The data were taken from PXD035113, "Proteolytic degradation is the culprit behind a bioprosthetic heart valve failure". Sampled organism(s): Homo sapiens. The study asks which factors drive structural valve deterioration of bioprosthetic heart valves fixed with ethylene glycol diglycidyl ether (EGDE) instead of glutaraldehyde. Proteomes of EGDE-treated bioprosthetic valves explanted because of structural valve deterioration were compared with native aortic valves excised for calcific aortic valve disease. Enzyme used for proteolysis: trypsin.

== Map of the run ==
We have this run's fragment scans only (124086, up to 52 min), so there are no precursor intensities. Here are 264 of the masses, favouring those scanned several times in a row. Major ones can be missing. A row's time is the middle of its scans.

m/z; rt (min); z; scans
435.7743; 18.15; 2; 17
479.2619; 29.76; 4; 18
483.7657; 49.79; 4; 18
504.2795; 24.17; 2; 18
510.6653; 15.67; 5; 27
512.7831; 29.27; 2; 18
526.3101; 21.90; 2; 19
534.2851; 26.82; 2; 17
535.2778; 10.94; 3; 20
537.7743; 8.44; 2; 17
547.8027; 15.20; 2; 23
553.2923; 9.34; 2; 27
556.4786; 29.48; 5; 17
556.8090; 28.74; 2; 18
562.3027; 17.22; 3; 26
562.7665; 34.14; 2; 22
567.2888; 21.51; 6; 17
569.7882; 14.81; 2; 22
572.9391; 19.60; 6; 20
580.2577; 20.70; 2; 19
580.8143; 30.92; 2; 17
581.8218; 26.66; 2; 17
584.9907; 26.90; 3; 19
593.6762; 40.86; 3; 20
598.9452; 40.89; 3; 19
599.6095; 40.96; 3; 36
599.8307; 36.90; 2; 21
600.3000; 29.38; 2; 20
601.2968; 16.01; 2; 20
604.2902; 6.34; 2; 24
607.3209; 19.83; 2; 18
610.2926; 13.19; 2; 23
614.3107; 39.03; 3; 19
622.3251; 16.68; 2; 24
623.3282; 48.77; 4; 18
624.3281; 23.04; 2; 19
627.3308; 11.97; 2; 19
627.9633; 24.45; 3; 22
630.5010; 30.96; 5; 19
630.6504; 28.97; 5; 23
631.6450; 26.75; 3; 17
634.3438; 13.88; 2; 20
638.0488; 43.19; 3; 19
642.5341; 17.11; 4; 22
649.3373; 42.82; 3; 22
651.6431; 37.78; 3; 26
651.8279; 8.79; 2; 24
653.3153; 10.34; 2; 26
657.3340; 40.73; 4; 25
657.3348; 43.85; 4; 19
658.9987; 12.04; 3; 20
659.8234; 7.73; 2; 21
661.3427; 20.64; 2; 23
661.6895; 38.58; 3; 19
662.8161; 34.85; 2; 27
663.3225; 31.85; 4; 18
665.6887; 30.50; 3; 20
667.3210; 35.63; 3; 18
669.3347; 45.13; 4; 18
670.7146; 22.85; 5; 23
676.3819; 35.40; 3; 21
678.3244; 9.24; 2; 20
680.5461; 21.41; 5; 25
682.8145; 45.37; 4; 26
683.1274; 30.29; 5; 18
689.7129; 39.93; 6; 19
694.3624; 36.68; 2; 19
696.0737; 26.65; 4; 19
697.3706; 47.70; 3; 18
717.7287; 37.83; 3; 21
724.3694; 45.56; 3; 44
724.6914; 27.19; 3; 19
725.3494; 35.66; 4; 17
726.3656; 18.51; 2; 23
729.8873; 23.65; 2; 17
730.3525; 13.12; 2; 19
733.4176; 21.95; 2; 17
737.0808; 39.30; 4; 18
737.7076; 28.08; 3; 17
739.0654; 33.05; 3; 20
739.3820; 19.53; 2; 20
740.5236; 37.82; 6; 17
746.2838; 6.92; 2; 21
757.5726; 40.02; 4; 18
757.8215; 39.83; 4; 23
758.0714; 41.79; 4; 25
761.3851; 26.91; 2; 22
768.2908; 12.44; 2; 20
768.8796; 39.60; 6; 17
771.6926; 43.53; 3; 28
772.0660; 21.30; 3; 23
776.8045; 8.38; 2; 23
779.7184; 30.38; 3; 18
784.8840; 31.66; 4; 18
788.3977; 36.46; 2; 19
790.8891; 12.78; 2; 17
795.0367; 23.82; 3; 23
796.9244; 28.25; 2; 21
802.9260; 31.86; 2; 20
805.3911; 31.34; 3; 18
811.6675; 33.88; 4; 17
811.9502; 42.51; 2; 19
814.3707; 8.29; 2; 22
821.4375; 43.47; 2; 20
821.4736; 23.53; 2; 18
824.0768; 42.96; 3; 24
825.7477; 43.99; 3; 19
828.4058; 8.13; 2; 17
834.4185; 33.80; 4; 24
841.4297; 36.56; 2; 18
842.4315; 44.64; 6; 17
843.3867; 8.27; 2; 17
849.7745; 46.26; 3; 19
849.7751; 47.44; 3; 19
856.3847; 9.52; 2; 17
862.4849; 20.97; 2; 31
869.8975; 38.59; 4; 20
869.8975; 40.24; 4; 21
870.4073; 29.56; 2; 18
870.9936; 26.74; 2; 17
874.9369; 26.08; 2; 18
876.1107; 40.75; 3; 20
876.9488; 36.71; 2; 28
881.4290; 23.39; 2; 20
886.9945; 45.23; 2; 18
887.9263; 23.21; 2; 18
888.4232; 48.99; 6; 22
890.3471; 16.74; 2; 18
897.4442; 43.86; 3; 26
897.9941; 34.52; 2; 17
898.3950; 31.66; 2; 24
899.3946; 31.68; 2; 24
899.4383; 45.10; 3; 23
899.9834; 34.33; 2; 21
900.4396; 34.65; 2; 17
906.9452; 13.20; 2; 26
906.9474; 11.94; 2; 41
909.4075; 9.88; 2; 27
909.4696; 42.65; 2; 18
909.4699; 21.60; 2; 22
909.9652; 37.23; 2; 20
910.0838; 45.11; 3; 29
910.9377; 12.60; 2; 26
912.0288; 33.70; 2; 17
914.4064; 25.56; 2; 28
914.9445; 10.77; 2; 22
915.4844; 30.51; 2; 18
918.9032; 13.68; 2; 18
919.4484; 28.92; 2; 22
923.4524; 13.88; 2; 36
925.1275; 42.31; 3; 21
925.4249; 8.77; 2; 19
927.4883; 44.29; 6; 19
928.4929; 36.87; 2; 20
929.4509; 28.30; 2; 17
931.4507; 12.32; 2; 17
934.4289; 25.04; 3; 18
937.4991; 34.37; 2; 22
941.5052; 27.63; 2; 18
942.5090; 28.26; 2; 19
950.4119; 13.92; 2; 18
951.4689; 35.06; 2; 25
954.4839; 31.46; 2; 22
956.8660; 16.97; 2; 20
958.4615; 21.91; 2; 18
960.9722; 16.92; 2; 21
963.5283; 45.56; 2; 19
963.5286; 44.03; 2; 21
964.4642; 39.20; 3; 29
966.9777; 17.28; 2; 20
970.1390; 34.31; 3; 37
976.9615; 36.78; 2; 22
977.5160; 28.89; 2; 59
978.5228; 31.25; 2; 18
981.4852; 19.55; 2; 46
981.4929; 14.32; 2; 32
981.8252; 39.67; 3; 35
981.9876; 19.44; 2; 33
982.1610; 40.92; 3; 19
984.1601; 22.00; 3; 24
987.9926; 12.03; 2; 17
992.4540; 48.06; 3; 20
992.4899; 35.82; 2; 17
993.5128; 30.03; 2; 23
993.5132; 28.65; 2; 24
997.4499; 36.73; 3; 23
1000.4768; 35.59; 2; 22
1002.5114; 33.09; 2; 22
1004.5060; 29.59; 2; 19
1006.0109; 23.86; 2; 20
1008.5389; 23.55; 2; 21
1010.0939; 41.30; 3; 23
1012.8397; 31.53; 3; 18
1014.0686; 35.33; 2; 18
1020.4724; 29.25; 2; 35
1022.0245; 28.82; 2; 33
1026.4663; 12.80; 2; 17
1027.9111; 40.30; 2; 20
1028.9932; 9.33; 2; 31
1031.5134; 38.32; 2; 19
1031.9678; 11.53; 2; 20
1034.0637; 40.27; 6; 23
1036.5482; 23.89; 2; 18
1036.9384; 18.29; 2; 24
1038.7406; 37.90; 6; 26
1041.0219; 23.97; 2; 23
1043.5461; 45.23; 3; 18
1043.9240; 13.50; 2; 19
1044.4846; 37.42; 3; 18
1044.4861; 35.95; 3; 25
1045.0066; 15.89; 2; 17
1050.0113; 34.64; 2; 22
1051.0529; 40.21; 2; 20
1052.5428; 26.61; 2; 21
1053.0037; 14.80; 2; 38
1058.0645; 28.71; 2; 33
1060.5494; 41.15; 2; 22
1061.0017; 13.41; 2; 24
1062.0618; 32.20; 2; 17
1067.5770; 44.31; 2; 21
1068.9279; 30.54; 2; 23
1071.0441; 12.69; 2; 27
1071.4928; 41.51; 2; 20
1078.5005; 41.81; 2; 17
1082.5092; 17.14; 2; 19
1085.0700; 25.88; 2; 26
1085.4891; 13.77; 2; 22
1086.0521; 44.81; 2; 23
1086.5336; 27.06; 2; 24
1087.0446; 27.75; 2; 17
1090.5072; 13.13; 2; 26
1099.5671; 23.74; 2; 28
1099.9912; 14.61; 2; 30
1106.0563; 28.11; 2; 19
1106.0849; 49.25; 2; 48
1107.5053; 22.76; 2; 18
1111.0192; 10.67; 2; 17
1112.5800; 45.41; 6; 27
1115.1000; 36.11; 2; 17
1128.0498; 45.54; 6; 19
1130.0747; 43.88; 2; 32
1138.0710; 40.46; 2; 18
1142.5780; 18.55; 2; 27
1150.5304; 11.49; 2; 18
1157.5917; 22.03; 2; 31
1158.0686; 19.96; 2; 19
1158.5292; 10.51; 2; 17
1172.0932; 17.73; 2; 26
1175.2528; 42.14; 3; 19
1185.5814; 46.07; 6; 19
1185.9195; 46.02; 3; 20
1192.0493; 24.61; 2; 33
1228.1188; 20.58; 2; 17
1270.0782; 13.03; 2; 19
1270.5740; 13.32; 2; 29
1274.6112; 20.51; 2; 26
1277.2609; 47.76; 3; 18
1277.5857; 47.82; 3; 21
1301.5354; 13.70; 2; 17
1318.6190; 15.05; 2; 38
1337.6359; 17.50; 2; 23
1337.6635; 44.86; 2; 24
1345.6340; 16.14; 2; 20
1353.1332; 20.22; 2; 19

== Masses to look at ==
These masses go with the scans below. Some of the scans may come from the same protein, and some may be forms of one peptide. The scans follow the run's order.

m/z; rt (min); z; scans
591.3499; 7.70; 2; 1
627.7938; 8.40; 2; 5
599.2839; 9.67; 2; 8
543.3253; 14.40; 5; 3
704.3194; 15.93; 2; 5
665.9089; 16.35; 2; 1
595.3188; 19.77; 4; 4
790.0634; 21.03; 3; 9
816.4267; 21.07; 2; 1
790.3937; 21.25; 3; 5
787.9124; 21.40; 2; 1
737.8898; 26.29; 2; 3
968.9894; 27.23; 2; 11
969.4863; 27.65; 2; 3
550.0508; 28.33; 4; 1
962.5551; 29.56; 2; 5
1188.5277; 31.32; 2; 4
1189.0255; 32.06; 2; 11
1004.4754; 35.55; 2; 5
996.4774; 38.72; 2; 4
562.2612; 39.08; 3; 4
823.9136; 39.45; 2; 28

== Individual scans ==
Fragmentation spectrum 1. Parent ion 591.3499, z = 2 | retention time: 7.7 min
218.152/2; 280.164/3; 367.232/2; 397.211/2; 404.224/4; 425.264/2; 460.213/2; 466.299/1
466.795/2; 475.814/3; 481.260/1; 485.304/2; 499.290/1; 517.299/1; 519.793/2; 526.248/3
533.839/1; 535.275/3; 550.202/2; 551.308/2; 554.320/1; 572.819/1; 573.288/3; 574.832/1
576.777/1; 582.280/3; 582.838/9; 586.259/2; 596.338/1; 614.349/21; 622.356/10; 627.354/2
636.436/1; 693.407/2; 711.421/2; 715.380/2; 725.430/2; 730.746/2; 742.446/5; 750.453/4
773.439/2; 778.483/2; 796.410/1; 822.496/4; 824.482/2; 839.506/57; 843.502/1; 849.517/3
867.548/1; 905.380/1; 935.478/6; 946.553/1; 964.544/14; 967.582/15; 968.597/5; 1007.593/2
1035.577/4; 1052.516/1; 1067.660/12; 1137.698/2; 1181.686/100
Annotation: [(218.152, "y2 +AK"), (517.299, "y5 +IAD"), (614.349, "y6 +P"), (742.446, "y7 +K"), (839.506, "y8 +P"), (967.582, "y9 +K"), (533.839, "y10++ +V"), (778.483, "b7"), (849.517, "b8 +A"), (425.264, "b8++"), (964.544, "b9 +D"), (1035.577, "b10 +A"), (499.290, "y5-H2O"), (596.338, "y6-H2O"), (725.430, "y7-NH3"), (551.308, "b5-NH3"), (946.553, "b9-H2O"), (1007.593, "a10"), (582.838, "parent-NH3++"), (1181.686, "parent"), (397.211, "internal PIAD"), (622.356, "internal PKPIAD")]
Putative peptide: DVKPKPIADAK
Certainty: 99%

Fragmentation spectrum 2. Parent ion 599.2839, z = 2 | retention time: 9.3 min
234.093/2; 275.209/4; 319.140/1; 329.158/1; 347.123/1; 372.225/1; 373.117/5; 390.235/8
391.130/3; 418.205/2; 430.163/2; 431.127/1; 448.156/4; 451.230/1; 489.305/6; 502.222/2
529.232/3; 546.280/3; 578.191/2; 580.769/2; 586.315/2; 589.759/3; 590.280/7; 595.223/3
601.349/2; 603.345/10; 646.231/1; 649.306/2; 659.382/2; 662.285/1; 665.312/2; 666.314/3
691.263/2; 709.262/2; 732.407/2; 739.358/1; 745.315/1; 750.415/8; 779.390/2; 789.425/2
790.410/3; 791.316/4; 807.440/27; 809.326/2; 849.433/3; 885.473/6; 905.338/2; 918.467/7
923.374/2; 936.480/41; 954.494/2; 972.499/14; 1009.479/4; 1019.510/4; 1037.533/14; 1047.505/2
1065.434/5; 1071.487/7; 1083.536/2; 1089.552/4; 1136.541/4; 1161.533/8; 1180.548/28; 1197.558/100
Annotation: [(275.209, "y2 +KK"), (390.235, "y3 +D"), (489.305, "y4 +V"), (603.345, "y5 +N"), (750.415, "y6 +F"), (807.440, "y7 +G"), (936.480, "y8 +E"), (1037.533, "y9 +T"), (391.130, "b3 +C[Carbamidomethyl]TE"), (448.156, "b4 +G"), (595.223, "b5 +F"), (709.262, "b6 +N"), (923.374, "b8 +VD"), (372.225, "y3-H2O"), (586.315, "y5-NH3"), (732.407, "y6-H2O"), (789.425, "y7-H2O"), (790.410, "y7-NH3"), (918.467, "y8-H2O"), (1019.510, "y9-H2O"), (373.117, "b3-H2O"), (691.263, "b6-H2O"), (791.316, "b7-NH3"), (905.338, "b8-H2O"), (234.093, "a2"), (590.280, "parent-H2O++"), (1197.558, "parent"), (319.140, "internal GFN")]
Putative peptide: C[Carbamidomethyl]TEGFNVDKK
Certainty: 99%

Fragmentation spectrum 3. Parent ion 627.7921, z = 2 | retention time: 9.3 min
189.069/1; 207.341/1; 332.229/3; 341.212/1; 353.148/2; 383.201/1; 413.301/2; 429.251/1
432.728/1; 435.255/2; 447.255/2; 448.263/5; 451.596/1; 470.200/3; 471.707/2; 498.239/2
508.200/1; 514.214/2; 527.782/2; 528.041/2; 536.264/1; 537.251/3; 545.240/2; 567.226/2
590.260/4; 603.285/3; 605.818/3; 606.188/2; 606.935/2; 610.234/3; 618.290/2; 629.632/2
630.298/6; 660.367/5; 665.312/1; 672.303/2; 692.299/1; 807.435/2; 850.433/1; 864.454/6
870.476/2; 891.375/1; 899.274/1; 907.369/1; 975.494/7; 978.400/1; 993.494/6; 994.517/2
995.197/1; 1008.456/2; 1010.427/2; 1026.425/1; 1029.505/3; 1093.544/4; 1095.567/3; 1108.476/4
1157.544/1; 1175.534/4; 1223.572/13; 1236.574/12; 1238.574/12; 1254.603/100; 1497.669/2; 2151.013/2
Annotation: [(332.229, "y2 +K[Carbamidomethyl]K"), (447.255, "y3 +D"), (660.367, "y5 +NV"), (807.435, "y6 +F"), (864.454, "y7 +G"), (432.728, "y7++"), (993.494, "y8 +E"), (1108.476, "b9"), (975.494, "y8-H2O")]
Putative peptide: C[Carbamidomethyl]TEGFNVDK[Carbamidomethyl]K
Certainty: 40%

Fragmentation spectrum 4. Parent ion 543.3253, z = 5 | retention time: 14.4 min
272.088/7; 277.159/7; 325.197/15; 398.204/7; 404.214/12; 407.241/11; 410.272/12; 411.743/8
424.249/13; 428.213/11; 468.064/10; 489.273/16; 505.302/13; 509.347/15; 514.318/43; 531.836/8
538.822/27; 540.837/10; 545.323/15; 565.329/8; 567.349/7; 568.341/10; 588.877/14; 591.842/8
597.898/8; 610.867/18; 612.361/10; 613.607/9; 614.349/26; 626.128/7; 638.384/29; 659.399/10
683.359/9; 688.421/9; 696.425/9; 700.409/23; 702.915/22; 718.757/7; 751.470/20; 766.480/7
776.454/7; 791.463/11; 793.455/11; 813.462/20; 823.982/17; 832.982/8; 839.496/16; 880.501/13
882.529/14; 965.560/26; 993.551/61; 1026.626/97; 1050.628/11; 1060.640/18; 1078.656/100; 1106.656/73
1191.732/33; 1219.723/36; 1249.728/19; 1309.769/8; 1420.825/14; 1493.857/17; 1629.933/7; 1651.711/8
Annotation: [(404.214, "y4"), (614.349, "y6 +PI"), (839.496, "y8 +PK"), (1309.769, "y12"), (1493.857, "y14 +PS"), (325.197, "b3 +RPA"), (993.551, "b10"), (1106.656, "b11 +I"), (1219.723, "b12 +L"), (407.241, "b12+++"), (823.982, "b16++"), (700.409, "b20+++"), (411.743, "y8-NH3++"), (791.463, "b8-H2O"), (1629.933, "b16-NH3"), (965.560, "a10"), (1191.732, "a12"), (410.272, "internal KPIA"), (428.213, "internal PSKD")]
Putative peptide: RPAVASARPSILPSKDVKPKPIADAK
Certainty: 90%

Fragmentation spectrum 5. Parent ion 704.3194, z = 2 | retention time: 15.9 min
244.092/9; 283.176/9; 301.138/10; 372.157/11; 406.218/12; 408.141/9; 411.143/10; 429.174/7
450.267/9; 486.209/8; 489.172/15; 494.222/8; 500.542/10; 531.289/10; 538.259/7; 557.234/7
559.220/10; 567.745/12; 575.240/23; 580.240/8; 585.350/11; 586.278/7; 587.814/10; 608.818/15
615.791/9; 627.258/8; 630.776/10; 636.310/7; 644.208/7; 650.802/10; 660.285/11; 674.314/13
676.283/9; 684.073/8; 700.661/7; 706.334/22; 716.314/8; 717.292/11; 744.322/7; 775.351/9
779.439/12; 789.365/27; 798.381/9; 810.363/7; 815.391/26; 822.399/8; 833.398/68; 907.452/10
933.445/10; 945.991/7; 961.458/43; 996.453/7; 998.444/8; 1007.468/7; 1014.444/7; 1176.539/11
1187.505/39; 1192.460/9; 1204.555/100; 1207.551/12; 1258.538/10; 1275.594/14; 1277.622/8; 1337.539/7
Annotation: [(575.240, "y5"), (674.314, "y6 +V"), (775.351, "y7 +T"), (486.209, "b5"), (833.398, "b8 +FTV"), (961.458, "b9 +Q"), (538.259, "b10++ +N"), (1204.555, "b11 +E"), (1275.594, "b12 +A"), (429.174, "y4-H2O"), (557.234, "y5-H2O"), (660.285, "y12-NH3++"), (716.314, "b7-H2O"), (815.391, "b8-H2O"), (1187.505, "b11-NH3"), (1258.538, "b12-NH3"), (244.092, "internal NE")]
Putative peptide: AHYGGFTVQNEAN
Certainty: 99%

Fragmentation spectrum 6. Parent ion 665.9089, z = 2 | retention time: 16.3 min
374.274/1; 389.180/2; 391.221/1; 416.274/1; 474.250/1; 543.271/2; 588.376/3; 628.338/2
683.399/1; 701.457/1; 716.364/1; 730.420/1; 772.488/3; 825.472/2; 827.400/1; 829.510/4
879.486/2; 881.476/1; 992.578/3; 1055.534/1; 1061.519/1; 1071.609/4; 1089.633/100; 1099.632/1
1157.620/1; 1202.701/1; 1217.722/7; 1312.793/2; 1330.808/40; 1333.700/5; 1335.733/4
Annotation: [(374.274, "y3 +KVK"), (588.376, "y5 +VD"), (701.457, "y6 +L"), (772.488, "y7 +A"), (829.510, "y8 +G"), (992.578, "y9 +Y"), (1089.633, "y10 +P"), (1217.722, "y11 +K"), (1071.609, "y10-H2O"), (825.472, "b8-NH3"), (1330.808, "parent"), (389.180, "internal PYGA")]
Putative peptide: LKPYGALVDKVK
Certainty: 99%

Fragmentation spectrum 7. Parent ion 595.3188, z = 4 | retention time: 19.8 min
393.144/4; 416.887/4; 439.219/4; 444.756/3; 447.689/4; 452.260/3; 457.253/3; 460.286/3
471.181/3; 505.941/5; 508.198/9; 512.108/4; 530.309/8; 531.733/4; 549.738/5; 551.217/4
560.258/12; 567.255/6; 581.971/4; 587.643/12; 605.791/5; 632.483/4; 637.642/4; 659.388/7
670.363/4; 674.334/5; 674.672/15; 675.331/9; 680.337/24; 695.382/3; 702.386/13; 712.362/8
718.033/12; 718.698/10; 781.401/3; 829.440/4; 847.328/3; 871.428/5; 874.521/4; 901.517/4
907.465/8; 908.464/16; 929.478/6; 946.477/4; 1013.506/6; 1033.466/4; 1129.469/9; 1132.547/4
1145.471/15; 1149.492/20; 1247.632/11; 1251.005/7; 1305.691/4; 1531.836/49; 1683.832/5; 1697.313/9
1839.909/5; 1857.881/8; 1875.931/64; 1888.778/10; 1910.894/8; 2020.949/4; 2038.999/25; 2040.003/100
Annotation: [(1247.632, "y12"), (1531.836, "y14 +KR"), (587.643, "y16+++ +NN[Deamidated]"), (1875.931, "y17 +D"), (2038.999, "y18 +Y"), (680.337, "y18+++"), (718.033, "y19+++ +I"), (393.144, "internal YDN")]
Putative peptide: LLIYDNN[Deamidated]KRPSGIPDRFSGSK
Certainty: 30%
Close rivals: LLIYDN[Deamidated]NKRPSGIPDRFSGSK [15%]
The fragments leave the site open.

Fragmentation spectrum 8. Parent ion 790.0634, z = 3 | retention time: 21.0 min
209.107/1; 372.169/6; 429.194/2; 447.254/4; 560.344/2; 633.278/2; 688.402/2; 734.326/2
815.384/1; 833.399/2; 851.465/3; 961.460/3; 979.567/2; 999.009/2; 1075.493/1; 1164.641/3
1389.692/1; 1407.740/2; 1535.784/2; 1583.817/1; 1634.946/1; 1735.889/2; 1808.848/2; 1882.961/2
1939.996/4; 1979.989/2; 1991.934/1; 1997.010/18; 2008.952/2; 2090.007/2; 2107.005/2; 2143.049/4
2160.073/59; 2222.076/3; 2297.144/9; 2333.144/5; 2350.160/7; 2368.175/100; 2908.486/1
Compared with scan 5, this peptide measures about 960.54 Da heavier. Shared peaks include scan 5's b8 and b9. Shifted by that mass: scan 5's y5 to 1535.784 (y13 here), y7 to 1735.889 (y15 here).
Annotation: [(447.254, "y4"), (560.344, "y5 +I"), (688.402, "y6 +Q"), (851.465, "y7 +Y"), (979.567, "y8 +K"), (1164.641, "y10 +AN"), (1407.740, "y12 +NE"), (1535.784, "y13 +Q"), (1735.889, "y15 +TV"), (1882.961, "y16 +F"), (1939.996, "y17 +G"), (1997.010, "y18 +G"), (999.009, "y18++"), (2160.073, "y19 +Y"), (2297.144, "y20 +H"), (209.107, "b2 +AH"), (372.169, "b3 +Y"), (429.194, "b4 +G"), (633.278, "b6 +GF"), (734.326, "b7 +T"), (833.399, "b8 +V"), (961.460, "b9 +Q"), (1075.493, "b10 +N"), (1808.848, "b16"), (2008.952, "b18 +IS"), (2222.076, "b20 +VN"), (1389.692, "y12-H2O"), (1979.989, "y18-NH3"), (2143.049, "y19-NH3"), (815.384, "b8-H2O"), (1991.934, "b18-NH3"), (2090.007, "b19-H2O"), (2368.175, "parent")]
Putative peptide: AHYGGFTVQNEANKYQISVNK
Certainty: 99%

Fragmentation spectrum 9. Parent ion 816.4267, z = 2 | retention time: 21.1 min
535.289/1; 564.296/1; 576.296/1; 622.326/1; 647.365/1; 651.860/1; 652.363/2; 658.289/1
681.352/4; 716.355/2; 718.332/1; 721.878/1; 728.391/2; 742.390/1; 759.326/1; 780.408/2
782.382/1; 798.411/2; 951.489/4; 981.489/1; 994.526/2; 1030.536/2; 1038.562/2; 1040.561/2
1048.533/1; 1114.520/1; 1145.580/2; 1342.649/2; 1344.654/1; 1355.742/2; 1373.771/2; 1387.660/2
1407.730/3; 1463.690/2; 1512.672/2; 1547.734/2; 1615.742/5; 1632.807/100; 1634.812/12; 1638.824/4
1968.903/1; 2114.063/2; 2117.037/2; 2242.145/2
Annotation: [(681.352, "y8"), (651.860, "y14++"), (1373.771, "y15 +A"), (951.489, "b9"), (1048.533, "b10 +P"), (1145.580, "b11 +P"), (1355.742, "b13 +PI"), (721.878, "b14++ +S"), (1030.536, "b10-H2O"), (564.296, "b11-H2O++"), (652.363, "y14++ iso1")]
Putative peptide: EEAPSLRPAPPPISGGG
Certainty: 90%

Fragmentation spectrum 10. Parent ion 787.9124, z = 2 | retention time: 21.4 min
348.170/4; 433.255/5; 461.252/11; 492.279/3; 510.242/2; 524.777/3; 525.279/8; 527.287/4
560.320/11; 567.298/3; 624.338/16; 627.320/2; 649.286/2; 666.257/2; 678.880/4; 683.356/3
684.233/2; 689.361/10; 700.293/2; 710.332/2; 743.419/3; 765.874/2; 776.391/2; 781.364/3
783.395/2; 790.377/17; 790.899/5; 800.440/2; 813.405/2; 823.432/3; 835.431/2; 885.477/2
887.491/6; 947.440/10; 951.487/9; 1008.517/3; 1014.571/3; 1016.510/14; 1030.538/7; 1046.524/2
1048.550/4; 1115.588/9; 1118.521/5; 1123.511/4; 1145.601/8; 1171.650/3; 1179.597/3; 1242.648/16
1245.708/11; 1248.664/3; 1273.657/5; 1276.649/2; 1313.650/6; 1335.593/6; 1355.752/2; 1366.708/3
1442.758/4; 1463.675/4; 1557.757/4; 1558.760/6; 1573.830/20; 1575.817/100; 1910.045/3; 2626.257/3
Against scan 9, the neutral mass is about 57.03 Da lighter. Shared peaks include that scan's b9, b10, b11 and b13. Shifted by that mass: that scan's y8 to 624.338 (y7 here).
Annotation: [(527.287, "y6"), (624.338, "y7 +P"), (1245.708, "y13"), (783.395, "b7"), (951.487, "b9 +PA"), (1048.550, "b10 +P"), (524.777, "b10++"), (1145.601, "b11 +P"), (1242.648, "b12 +P"), (1355.752, "b13 +I"), (1442.758, "b14 +S"), (1030.538, "b10-H2O")]
Putative peptide: EEAPSLRPAPPPISGG
Certainty: 99%

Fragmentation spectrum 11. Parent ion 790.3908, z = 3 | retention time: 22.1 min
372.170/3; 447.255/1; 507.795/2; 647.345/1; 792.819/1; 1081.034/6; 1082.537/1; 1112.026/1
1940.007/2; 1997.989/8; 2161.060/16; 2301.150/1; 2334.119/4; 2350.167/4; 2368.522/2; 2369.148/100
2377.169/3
Against scan 8, the neutral mass is about 0.98 Da heavier. Shared peaks include scan 8's b3 and y4. Moved by the same mass: that scan's y18 to 1997.989, y19 to 2161.060.
Annotation: [(447.255, "y4"), (647.345, "y11++"), (1997.989, "y18"), (2161.060, "y19 +Y"), (1081.034, "y19++"), (372.170, "b3 +AHY"), (1112.026, "b20++"), (2369.148, "parent")]
Putative peptide: AHYGGFTVQN[Deamidated]EANKYQISVNK
Certainty: 65%
Close rivals: AHYGGFTVQ[Deamidated]NEANKYQISVNK [15%]
The fragments leave the site open.

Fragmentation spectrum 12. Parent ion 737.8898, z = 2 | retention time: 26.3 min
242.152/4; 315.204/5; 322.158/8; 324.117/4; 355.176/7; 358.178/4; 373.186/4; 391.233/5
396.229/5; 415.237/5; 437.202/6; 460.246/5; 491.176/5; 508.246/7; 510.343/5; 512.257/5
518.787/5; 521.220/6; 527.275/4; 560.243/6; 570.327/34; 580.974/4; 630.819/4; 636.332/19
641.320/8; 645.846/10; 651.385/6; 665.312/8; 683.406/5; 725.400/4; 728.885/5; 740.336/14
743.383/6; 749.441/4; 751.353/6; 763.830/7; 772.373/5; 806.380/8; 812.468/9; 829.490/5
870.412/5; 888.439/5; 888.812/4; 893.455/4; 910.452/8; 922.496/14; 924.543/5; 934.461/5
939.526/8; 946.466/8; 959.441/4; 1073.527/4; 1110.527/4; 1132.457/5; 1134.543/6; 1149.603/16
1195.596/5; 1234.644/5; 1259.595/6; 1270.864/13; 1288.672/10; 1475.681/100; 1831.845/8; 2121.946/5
Annotation: [(315.204, "y3 +APK"), (570.327, "y6 +PGT"), (683.406, "y7 +L"), (939.526, "y9 +QQ"), (1288.672, "y11 +WY"), (373.186, "b3 +VSW"), (922.496, "y9-NH3"), (636.332, "y11-NH3++"), (355.176, "b3-H2O"), (888.439, "b7-NH3"), (728.885, "parent-H2O++")]
Putative peptide: VSWYQQLPGTAPK
Certainty: 99%

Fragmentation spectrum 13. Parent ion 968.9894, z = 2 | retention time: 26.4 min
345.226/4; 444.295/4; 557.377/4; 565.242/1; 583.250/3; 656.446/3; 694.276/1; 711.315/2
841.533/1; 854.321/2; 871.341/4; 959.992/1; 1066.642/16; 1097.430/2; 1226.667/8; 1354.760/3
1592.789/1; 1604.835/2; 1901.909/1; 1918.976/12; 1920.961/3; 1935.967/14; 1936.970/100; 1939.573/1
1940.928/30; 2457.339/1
Annotation: [(345.226, "y3 +AVR"), (444.295, "y4 +V"), (557.377, "y5 +I"), (656.446, "y6 +V"), (841.533, "y8 +GQ"), (1066.642, "y10 +PQ"), (1226.667, "y11 +C[Carbamidomethyl]"), (1604.835, "y14 +SYQ"), (583.250, "b5"), (711.315, "b6 +Q"), (871.341, "b7 +C[Carbamidomethyl]"), (565.242, "b5-H2O"), (694.276, "b6-NH3"), (854.321, "b7-NH3"), (959.992, "parent-H2O++"), (1936.970, "parent")]
Putative peptide: QGFSYQC[Carbamidomethyl]PQGQVIVAVR
Certainty: 99%

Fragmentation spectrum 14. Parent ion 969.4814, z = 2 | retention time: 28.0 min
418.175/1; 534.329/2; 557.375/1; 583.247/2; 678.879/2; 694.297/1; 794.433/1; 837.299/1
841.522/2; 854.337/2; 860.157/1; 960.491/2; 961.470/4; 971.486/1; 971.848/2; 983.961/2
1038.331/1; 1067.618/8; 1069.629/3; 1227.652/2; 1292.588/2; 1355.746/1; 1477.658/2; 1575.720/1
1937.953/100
Relative to scan 13, the neutral mass is about 0.98 Da heavier. Recurring here: scan 13's b5, y5 and y8. Moved by the same mass: that scan's y10 to 1067.618, y11 to 1227.652.
Annotation: [(557.375, "y5"), (841.522, "y8 +GQV"), (1067.618, "y10 +PQ[Deamidated]"), (1227.652, "y11 +C[Carbamidomethyl]"), (583.247, "b5"), (1575.720, "b14-H2O"), (1937.953, "parent")]
Putative peptide: QGFSYQC[Carbamidomethyl]PQ[Deamidated]GQVIVAVR
Certainty: 85%

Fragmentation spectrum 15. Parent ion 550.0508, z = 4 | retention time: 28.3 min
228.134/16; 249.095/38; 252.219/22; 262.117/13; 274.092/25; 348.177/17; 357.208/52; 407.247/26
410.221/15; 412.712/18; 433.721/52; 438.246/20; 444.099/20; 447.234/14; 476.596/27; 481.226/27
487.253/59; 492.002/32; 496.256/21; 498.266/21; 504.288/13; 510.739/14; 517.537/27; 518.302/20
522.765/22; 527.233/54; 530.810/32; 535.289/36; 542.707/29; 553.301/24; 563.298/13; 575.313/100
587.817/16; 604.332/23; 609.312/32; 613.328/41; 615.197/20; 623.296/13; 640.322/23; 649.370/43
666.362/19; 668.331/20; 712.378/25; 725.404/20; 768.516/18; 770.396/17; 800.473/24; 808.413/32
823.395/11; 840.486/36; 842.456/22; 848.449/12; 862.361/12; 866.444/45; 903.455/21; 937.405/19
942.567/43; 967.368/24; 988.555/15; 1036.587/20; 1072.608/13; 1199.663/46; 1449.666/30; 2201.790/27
Annotation: [(575.313, "y5"), (712.378, "y6 +H"), (866.444, "y8 +PG"), (433.721, "y8++"), (262.117, "b2 +[Carbamidomethyl]-GF"), (527.233, "b4 +QH"), (640.322, "b5 +L"), (496.256, "b8++ +LHT"), (666.362, "b11++ +LNL"), (348.177, "y6-NH3++"), (623.296, "b5-NH3"), (487.253, "b8-H2O++")]
Putative peptide: [Carbamidomethyl]-GFQHLLHTLNLPGHGLETR
Certainty: 20%
Close rivals: GFQH[Carbamidomethyl]LLHTLNLPGHGLETR [10%]
The fragments leave the site open.

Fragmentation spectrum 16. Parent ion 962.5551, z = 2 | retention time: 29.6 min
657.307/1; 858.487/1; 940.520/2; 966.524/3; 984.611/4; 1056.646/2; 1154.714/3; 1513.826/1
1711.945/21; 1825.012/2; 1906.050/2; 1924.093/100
Annotation: [(984.611, "y9"), (1154.714, "y11 +VA"), (1513.826, "y14 +ETE"), (1711.945, "y16 +PT"), (1825.012, "y17 +L"), (1924.093, "parent"), (657.307, "internal PTETEV")]
Putative peptide: VLPTETEVAPAKDVTLLK
Certainty: 90%

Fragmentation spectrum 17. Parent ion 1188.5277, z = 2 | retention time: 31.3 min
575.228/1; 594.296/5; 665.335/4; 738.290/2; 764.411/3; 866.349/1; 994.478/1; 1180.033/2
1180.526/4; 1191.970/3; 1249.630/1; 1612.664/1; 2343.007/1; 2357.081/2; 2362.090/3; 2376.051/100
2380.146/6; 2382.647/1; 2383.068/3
Annotation: [(594.296, "y5"), (665.335, "y6 +A"), (764.411, "y7 +V"), (1249.630, "y12"), (575.228, "b5"), (738.290, "b6 +Y"), (866.349, "b7 +Q"), (1612.664, "b14"), (2376.051, "parent")]
Putative peptide: AGMEWYQTC[Carbamidomethyl]SNNGLVAGFQSR
Certainty: 90%

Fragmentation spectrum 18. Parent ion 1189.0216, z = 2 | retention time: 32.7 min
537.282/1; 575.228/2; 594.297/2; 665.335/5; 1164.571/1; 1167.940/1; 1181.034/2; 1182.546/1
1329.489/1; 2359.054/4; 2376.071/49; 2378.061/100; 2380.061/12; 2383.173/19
Relative to scan 17, the neutral mass is about 0.99 Da heavier. Recurring here: scan 17's b5, y5 and y6.
Annotation: [(537.282, "y4"), (594.297, "y5 +G"), (665.335, "y6 +A"), (575.228, "b5"), (1329.489, "b11")]
Putative peptide: AGMEWYQTC[Carbamidomethyl]SN[Deamidated]NGLVAGFQSR
Certainty: 55%
Close rivals: AGMEWYQTC[Carbamidomethyl]SNN[Deamidated]GLVAGFQSR [20%]; AGMEWYQ[Deamidated]TC[Carbamidomethyl]SNNGLVAGFQSR [15%]
The fragments leave the site open.

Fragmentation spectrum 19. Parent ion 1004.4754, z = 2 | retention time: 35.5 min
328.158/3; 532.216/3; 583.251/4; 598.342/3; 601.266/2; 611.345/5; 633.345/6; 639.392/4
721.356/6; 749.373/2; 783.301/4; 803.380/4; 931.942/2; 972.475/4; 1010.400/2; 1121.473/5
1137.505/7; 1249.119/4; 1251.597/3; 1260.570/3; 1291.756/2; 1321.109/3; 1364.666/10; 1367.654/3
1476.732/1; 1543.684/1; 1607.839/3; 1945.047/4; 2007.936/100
Annotation: [(633.345, "y5"), (1137.505, "y9"), (1476.732, "y12 +LLI"), (803.380, "y13++ +E"), (532.216, "b5"), (1260.570, "b11"), (1543.684, "b13-H2O"), (972.475, "parent-CH4SO++")]
Putative peptide: M[Oxidation]GPTELLIEMEDWKGDK
Certainty: 90%

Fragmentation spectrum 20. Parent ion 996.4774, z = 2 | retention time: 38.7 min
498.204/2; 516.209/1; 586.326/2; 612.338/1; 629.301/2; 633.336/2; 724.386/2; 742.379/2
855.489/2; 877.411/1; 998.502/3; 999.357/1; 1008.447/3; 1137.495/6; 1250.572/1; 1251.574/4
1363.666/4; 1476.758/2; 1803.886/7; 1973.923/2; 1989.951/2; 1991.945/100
Relative to scan 19, the neutral mass is about 16.00 Da lighter. Shared peaks include scan 19's y5, y9 and y12. Moved by the same mass: that scan's b5 to 516.209.
Annotation: [(633.336, "y5"), (877.411, "y7 +ED"), (1008.447, "y8 +M"), (1137.495, "y9 +E"), (1250.572, "y10 +I"), (1363.666, "y11 +L"), (1476.758, "y12 +L"), (1803.886, "y15 +PTE"), (516.209, "b5"), (629.301, "b6 +L"), (742.379, "b7 +L"), (498.204, "b5-H2O"), (1991.945, "parent")]
Putative peptide: MGPTELLIEMEDWKGDK
Certainty: 99%

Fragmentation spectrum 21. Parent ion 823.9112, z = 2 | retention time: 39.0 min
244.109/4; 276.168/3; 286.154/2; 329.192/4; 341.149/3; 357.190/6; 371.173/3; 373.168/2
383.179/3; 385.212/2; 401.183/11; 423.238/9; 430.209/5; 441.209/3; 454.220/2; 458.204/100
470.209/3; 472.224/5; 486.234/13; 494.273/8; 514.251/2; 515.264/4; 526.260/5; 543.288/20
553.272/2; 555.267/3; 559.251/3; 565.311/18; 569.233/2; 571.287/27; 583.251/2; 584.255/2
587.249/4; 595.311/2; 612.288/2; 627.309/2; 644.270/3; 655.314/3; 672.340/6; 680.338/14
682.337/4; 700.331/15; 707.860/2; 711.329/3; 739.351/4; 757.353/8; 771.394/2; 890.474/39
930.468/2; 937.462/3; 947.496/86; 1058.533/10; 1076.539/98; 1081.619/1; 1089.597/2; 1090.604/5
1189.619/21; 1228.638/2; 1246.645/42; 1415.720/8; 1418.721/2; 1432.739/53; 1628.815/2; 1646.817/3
Annotation: [(276.168, "y2 +TR"), (423.238, "y3 +F"), (494.273, "y4 +A"), (565.311, "y5 +A"), (680.338, "y6 +D"), (890.474, "y8 +PI"), (947.496, "y9 +G"), (1076.539, "y10 +E"), (1189.619, "y11 +I"), (595.311, "y11++"), (1246.645, "y12 +G"), (401.183, "b3 +DVW"), (458.204, "b4 +G"), (571.287, "b5 +I"), (700.331, "b6 +E"), (757.353, "b7 +G"), (930.468, "y9-NH3"), (1058.533, "y10-H2O"), (1228.638, "y12-H2O"), (707.860, "y13-H2O++"), (553.272, "b5-H2O"), (430.209, "a4"), (672.340, "a6"), (1646.817, "parent"), (244.109, "internal WG"), (286.154, "internal VW"), (357.190, "internal WGI"), (486.234, "internal WGIE")]
Putative peptide: DVWGIEGPIDAAFTR
Certainty: 99%

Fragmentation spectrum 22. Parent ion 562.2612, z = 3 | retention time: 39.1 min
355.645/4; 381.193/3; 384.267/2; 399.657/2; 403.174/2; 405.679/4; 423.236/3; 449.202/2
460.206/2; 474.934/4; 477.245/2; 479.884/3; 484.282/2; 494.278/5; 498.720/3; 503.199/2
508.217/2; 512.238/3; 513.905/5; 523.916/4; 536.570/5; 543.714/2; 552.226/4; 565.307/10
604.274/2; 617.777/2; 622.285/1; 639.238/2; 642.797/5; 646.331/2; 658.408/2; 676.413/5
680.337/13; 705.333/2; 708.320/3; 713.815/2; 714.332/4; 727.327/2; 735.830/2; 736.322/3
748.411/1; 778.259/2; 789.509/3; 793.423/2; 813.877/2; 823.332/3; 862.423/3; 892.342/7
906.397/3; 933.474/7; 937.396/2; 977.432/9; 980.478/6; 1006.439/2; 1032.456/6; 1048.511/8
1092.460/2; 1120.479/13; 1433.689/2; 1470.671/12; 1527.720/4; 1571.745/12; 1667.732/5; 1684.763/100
Compared with scan 21, this peptide measures about 37.95 Da heavier. Recurring here: scan 21's y3, y4, y5 and y6.
Annotation: [(423.236, "y3 +FTR"), (494.278, "y4 +A"), (565.307, "y5 +A"), (680.337, "y6 +D"), (793.423, "y7 +I"), (642.797, "y12++"), (1470.671, "y13 +W"), (735.830, "y13++"), (523.916, "y14+++ +V"), (892.342, "b8"), (1120.479, "b10 +ID"), (477.245, "y4-NH3"), (727.327, "y13-NH3++"), (1684.763, "parent")]
Putative peptide: DVWGIEGPIDAAFTR with a calcium ion in place of two protons (+37.947 Da) (unlocalised)
Certainty: 90%

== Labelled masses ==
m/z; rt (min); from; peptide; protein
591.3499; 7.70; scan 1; DVKPKPIADAK; MAP4
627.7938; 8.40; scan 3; C[Carbamidomethyl]TEGFNVDK[Carbamidomethyl]K (only a guess); VTN, if the peptide is right
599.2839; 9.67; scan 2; C[Carbamidomethyl]TEGFNVDKK; VTN
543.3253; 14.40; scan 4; RPAVASARPSILPSKDVKPKPIADAK; MAP4
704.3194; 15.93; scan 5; AHYGGFTVQNEAN; FGB
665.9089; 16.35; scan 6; LKPYGALVDKVK; COL6A1
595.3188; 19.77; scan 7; LLIYDNN[Deamidated]KRPSGIPDRFSGSK (only a guess); IGLV1-51, if the peptide is right
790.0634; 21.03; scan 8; AHYGGFTVQNEANKYQISVNK; FGB
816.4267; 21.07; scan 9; EEAPSLRPAPPPISGGG; FGB
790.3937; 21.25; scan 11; AHYGGFTVQN[Deamidated]EANKYQISVNK (uncertain); FGB, if the peptide is right
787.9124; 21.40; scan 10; EEAPSLRPAPPPISGG; FGB
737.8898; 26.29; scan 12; VSWYQQLPGTAPK; IGLV1-51
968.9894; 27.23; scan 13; QGFSYQC[Carbamidomethyl]PQGQVIVAVR; DPT
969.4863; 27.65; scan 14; QGFSYQC[Carbamidomethyl]PQ[Deamidated]GQVIVAVR; DPT
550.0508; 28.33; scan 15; [Carbamidomethyl]-GFQHLLHTLNLPGHGLETR (only a guess); SERPINA4, if the peptide is right
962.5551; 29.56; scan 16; VLPTETEVAPAKDVTLLK; MAP4
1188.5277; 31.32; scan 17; AGMEWYQTC[Carbamidomethyl]SNNGLVAGFQSR; DPT
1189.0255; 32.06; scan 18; AGMEWYQTC[Carbamidomethyl]SN[Deamidated]NGLVAGFQSR (site uncertain); DPT
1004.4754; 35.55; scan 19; M[Oxidation]GPTELLIEMEDWKGDK; FGB
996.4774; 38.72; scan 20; MGPTELLIEMEDWKGDK; FGB
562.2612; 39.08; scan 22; DVWGIEGPIDAAFTR and a calcium ion in place of two protons (+37.947 Da), position not fixed by the fragments; VTN
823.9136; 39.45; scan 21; DVWGIEGPIDAAFTR; VTN

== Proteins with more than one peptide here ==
- Scans 1, 4 and 16: 3 peptides of Microtubule-associated protein 4 (MAP4, P27816). These scans cover residues 335-352 and 755-780 of its 1152 residues.
- Scans 2, 21 and 22: 2 peptides of Vitronectin (VTN, P04004). These scans cover residues 28-37 and 198-212 of its 478 residues. Scan 3 may belong here too.
- Scans 5, 8, 9, 10, 19 and 20: 5 peptides of Fibrinogen beta chain (FGB, P02675). These scans cover residues 54-70, 335-351 and 354-374 of its 491 residues. Scan 11 may belong here too.
- Scans 13, 14, 17 and 18: 2 peptides of Dermatopontin (DPT, Q07507). These scans cover residues 44-60 and 98-118 of its 201 residues.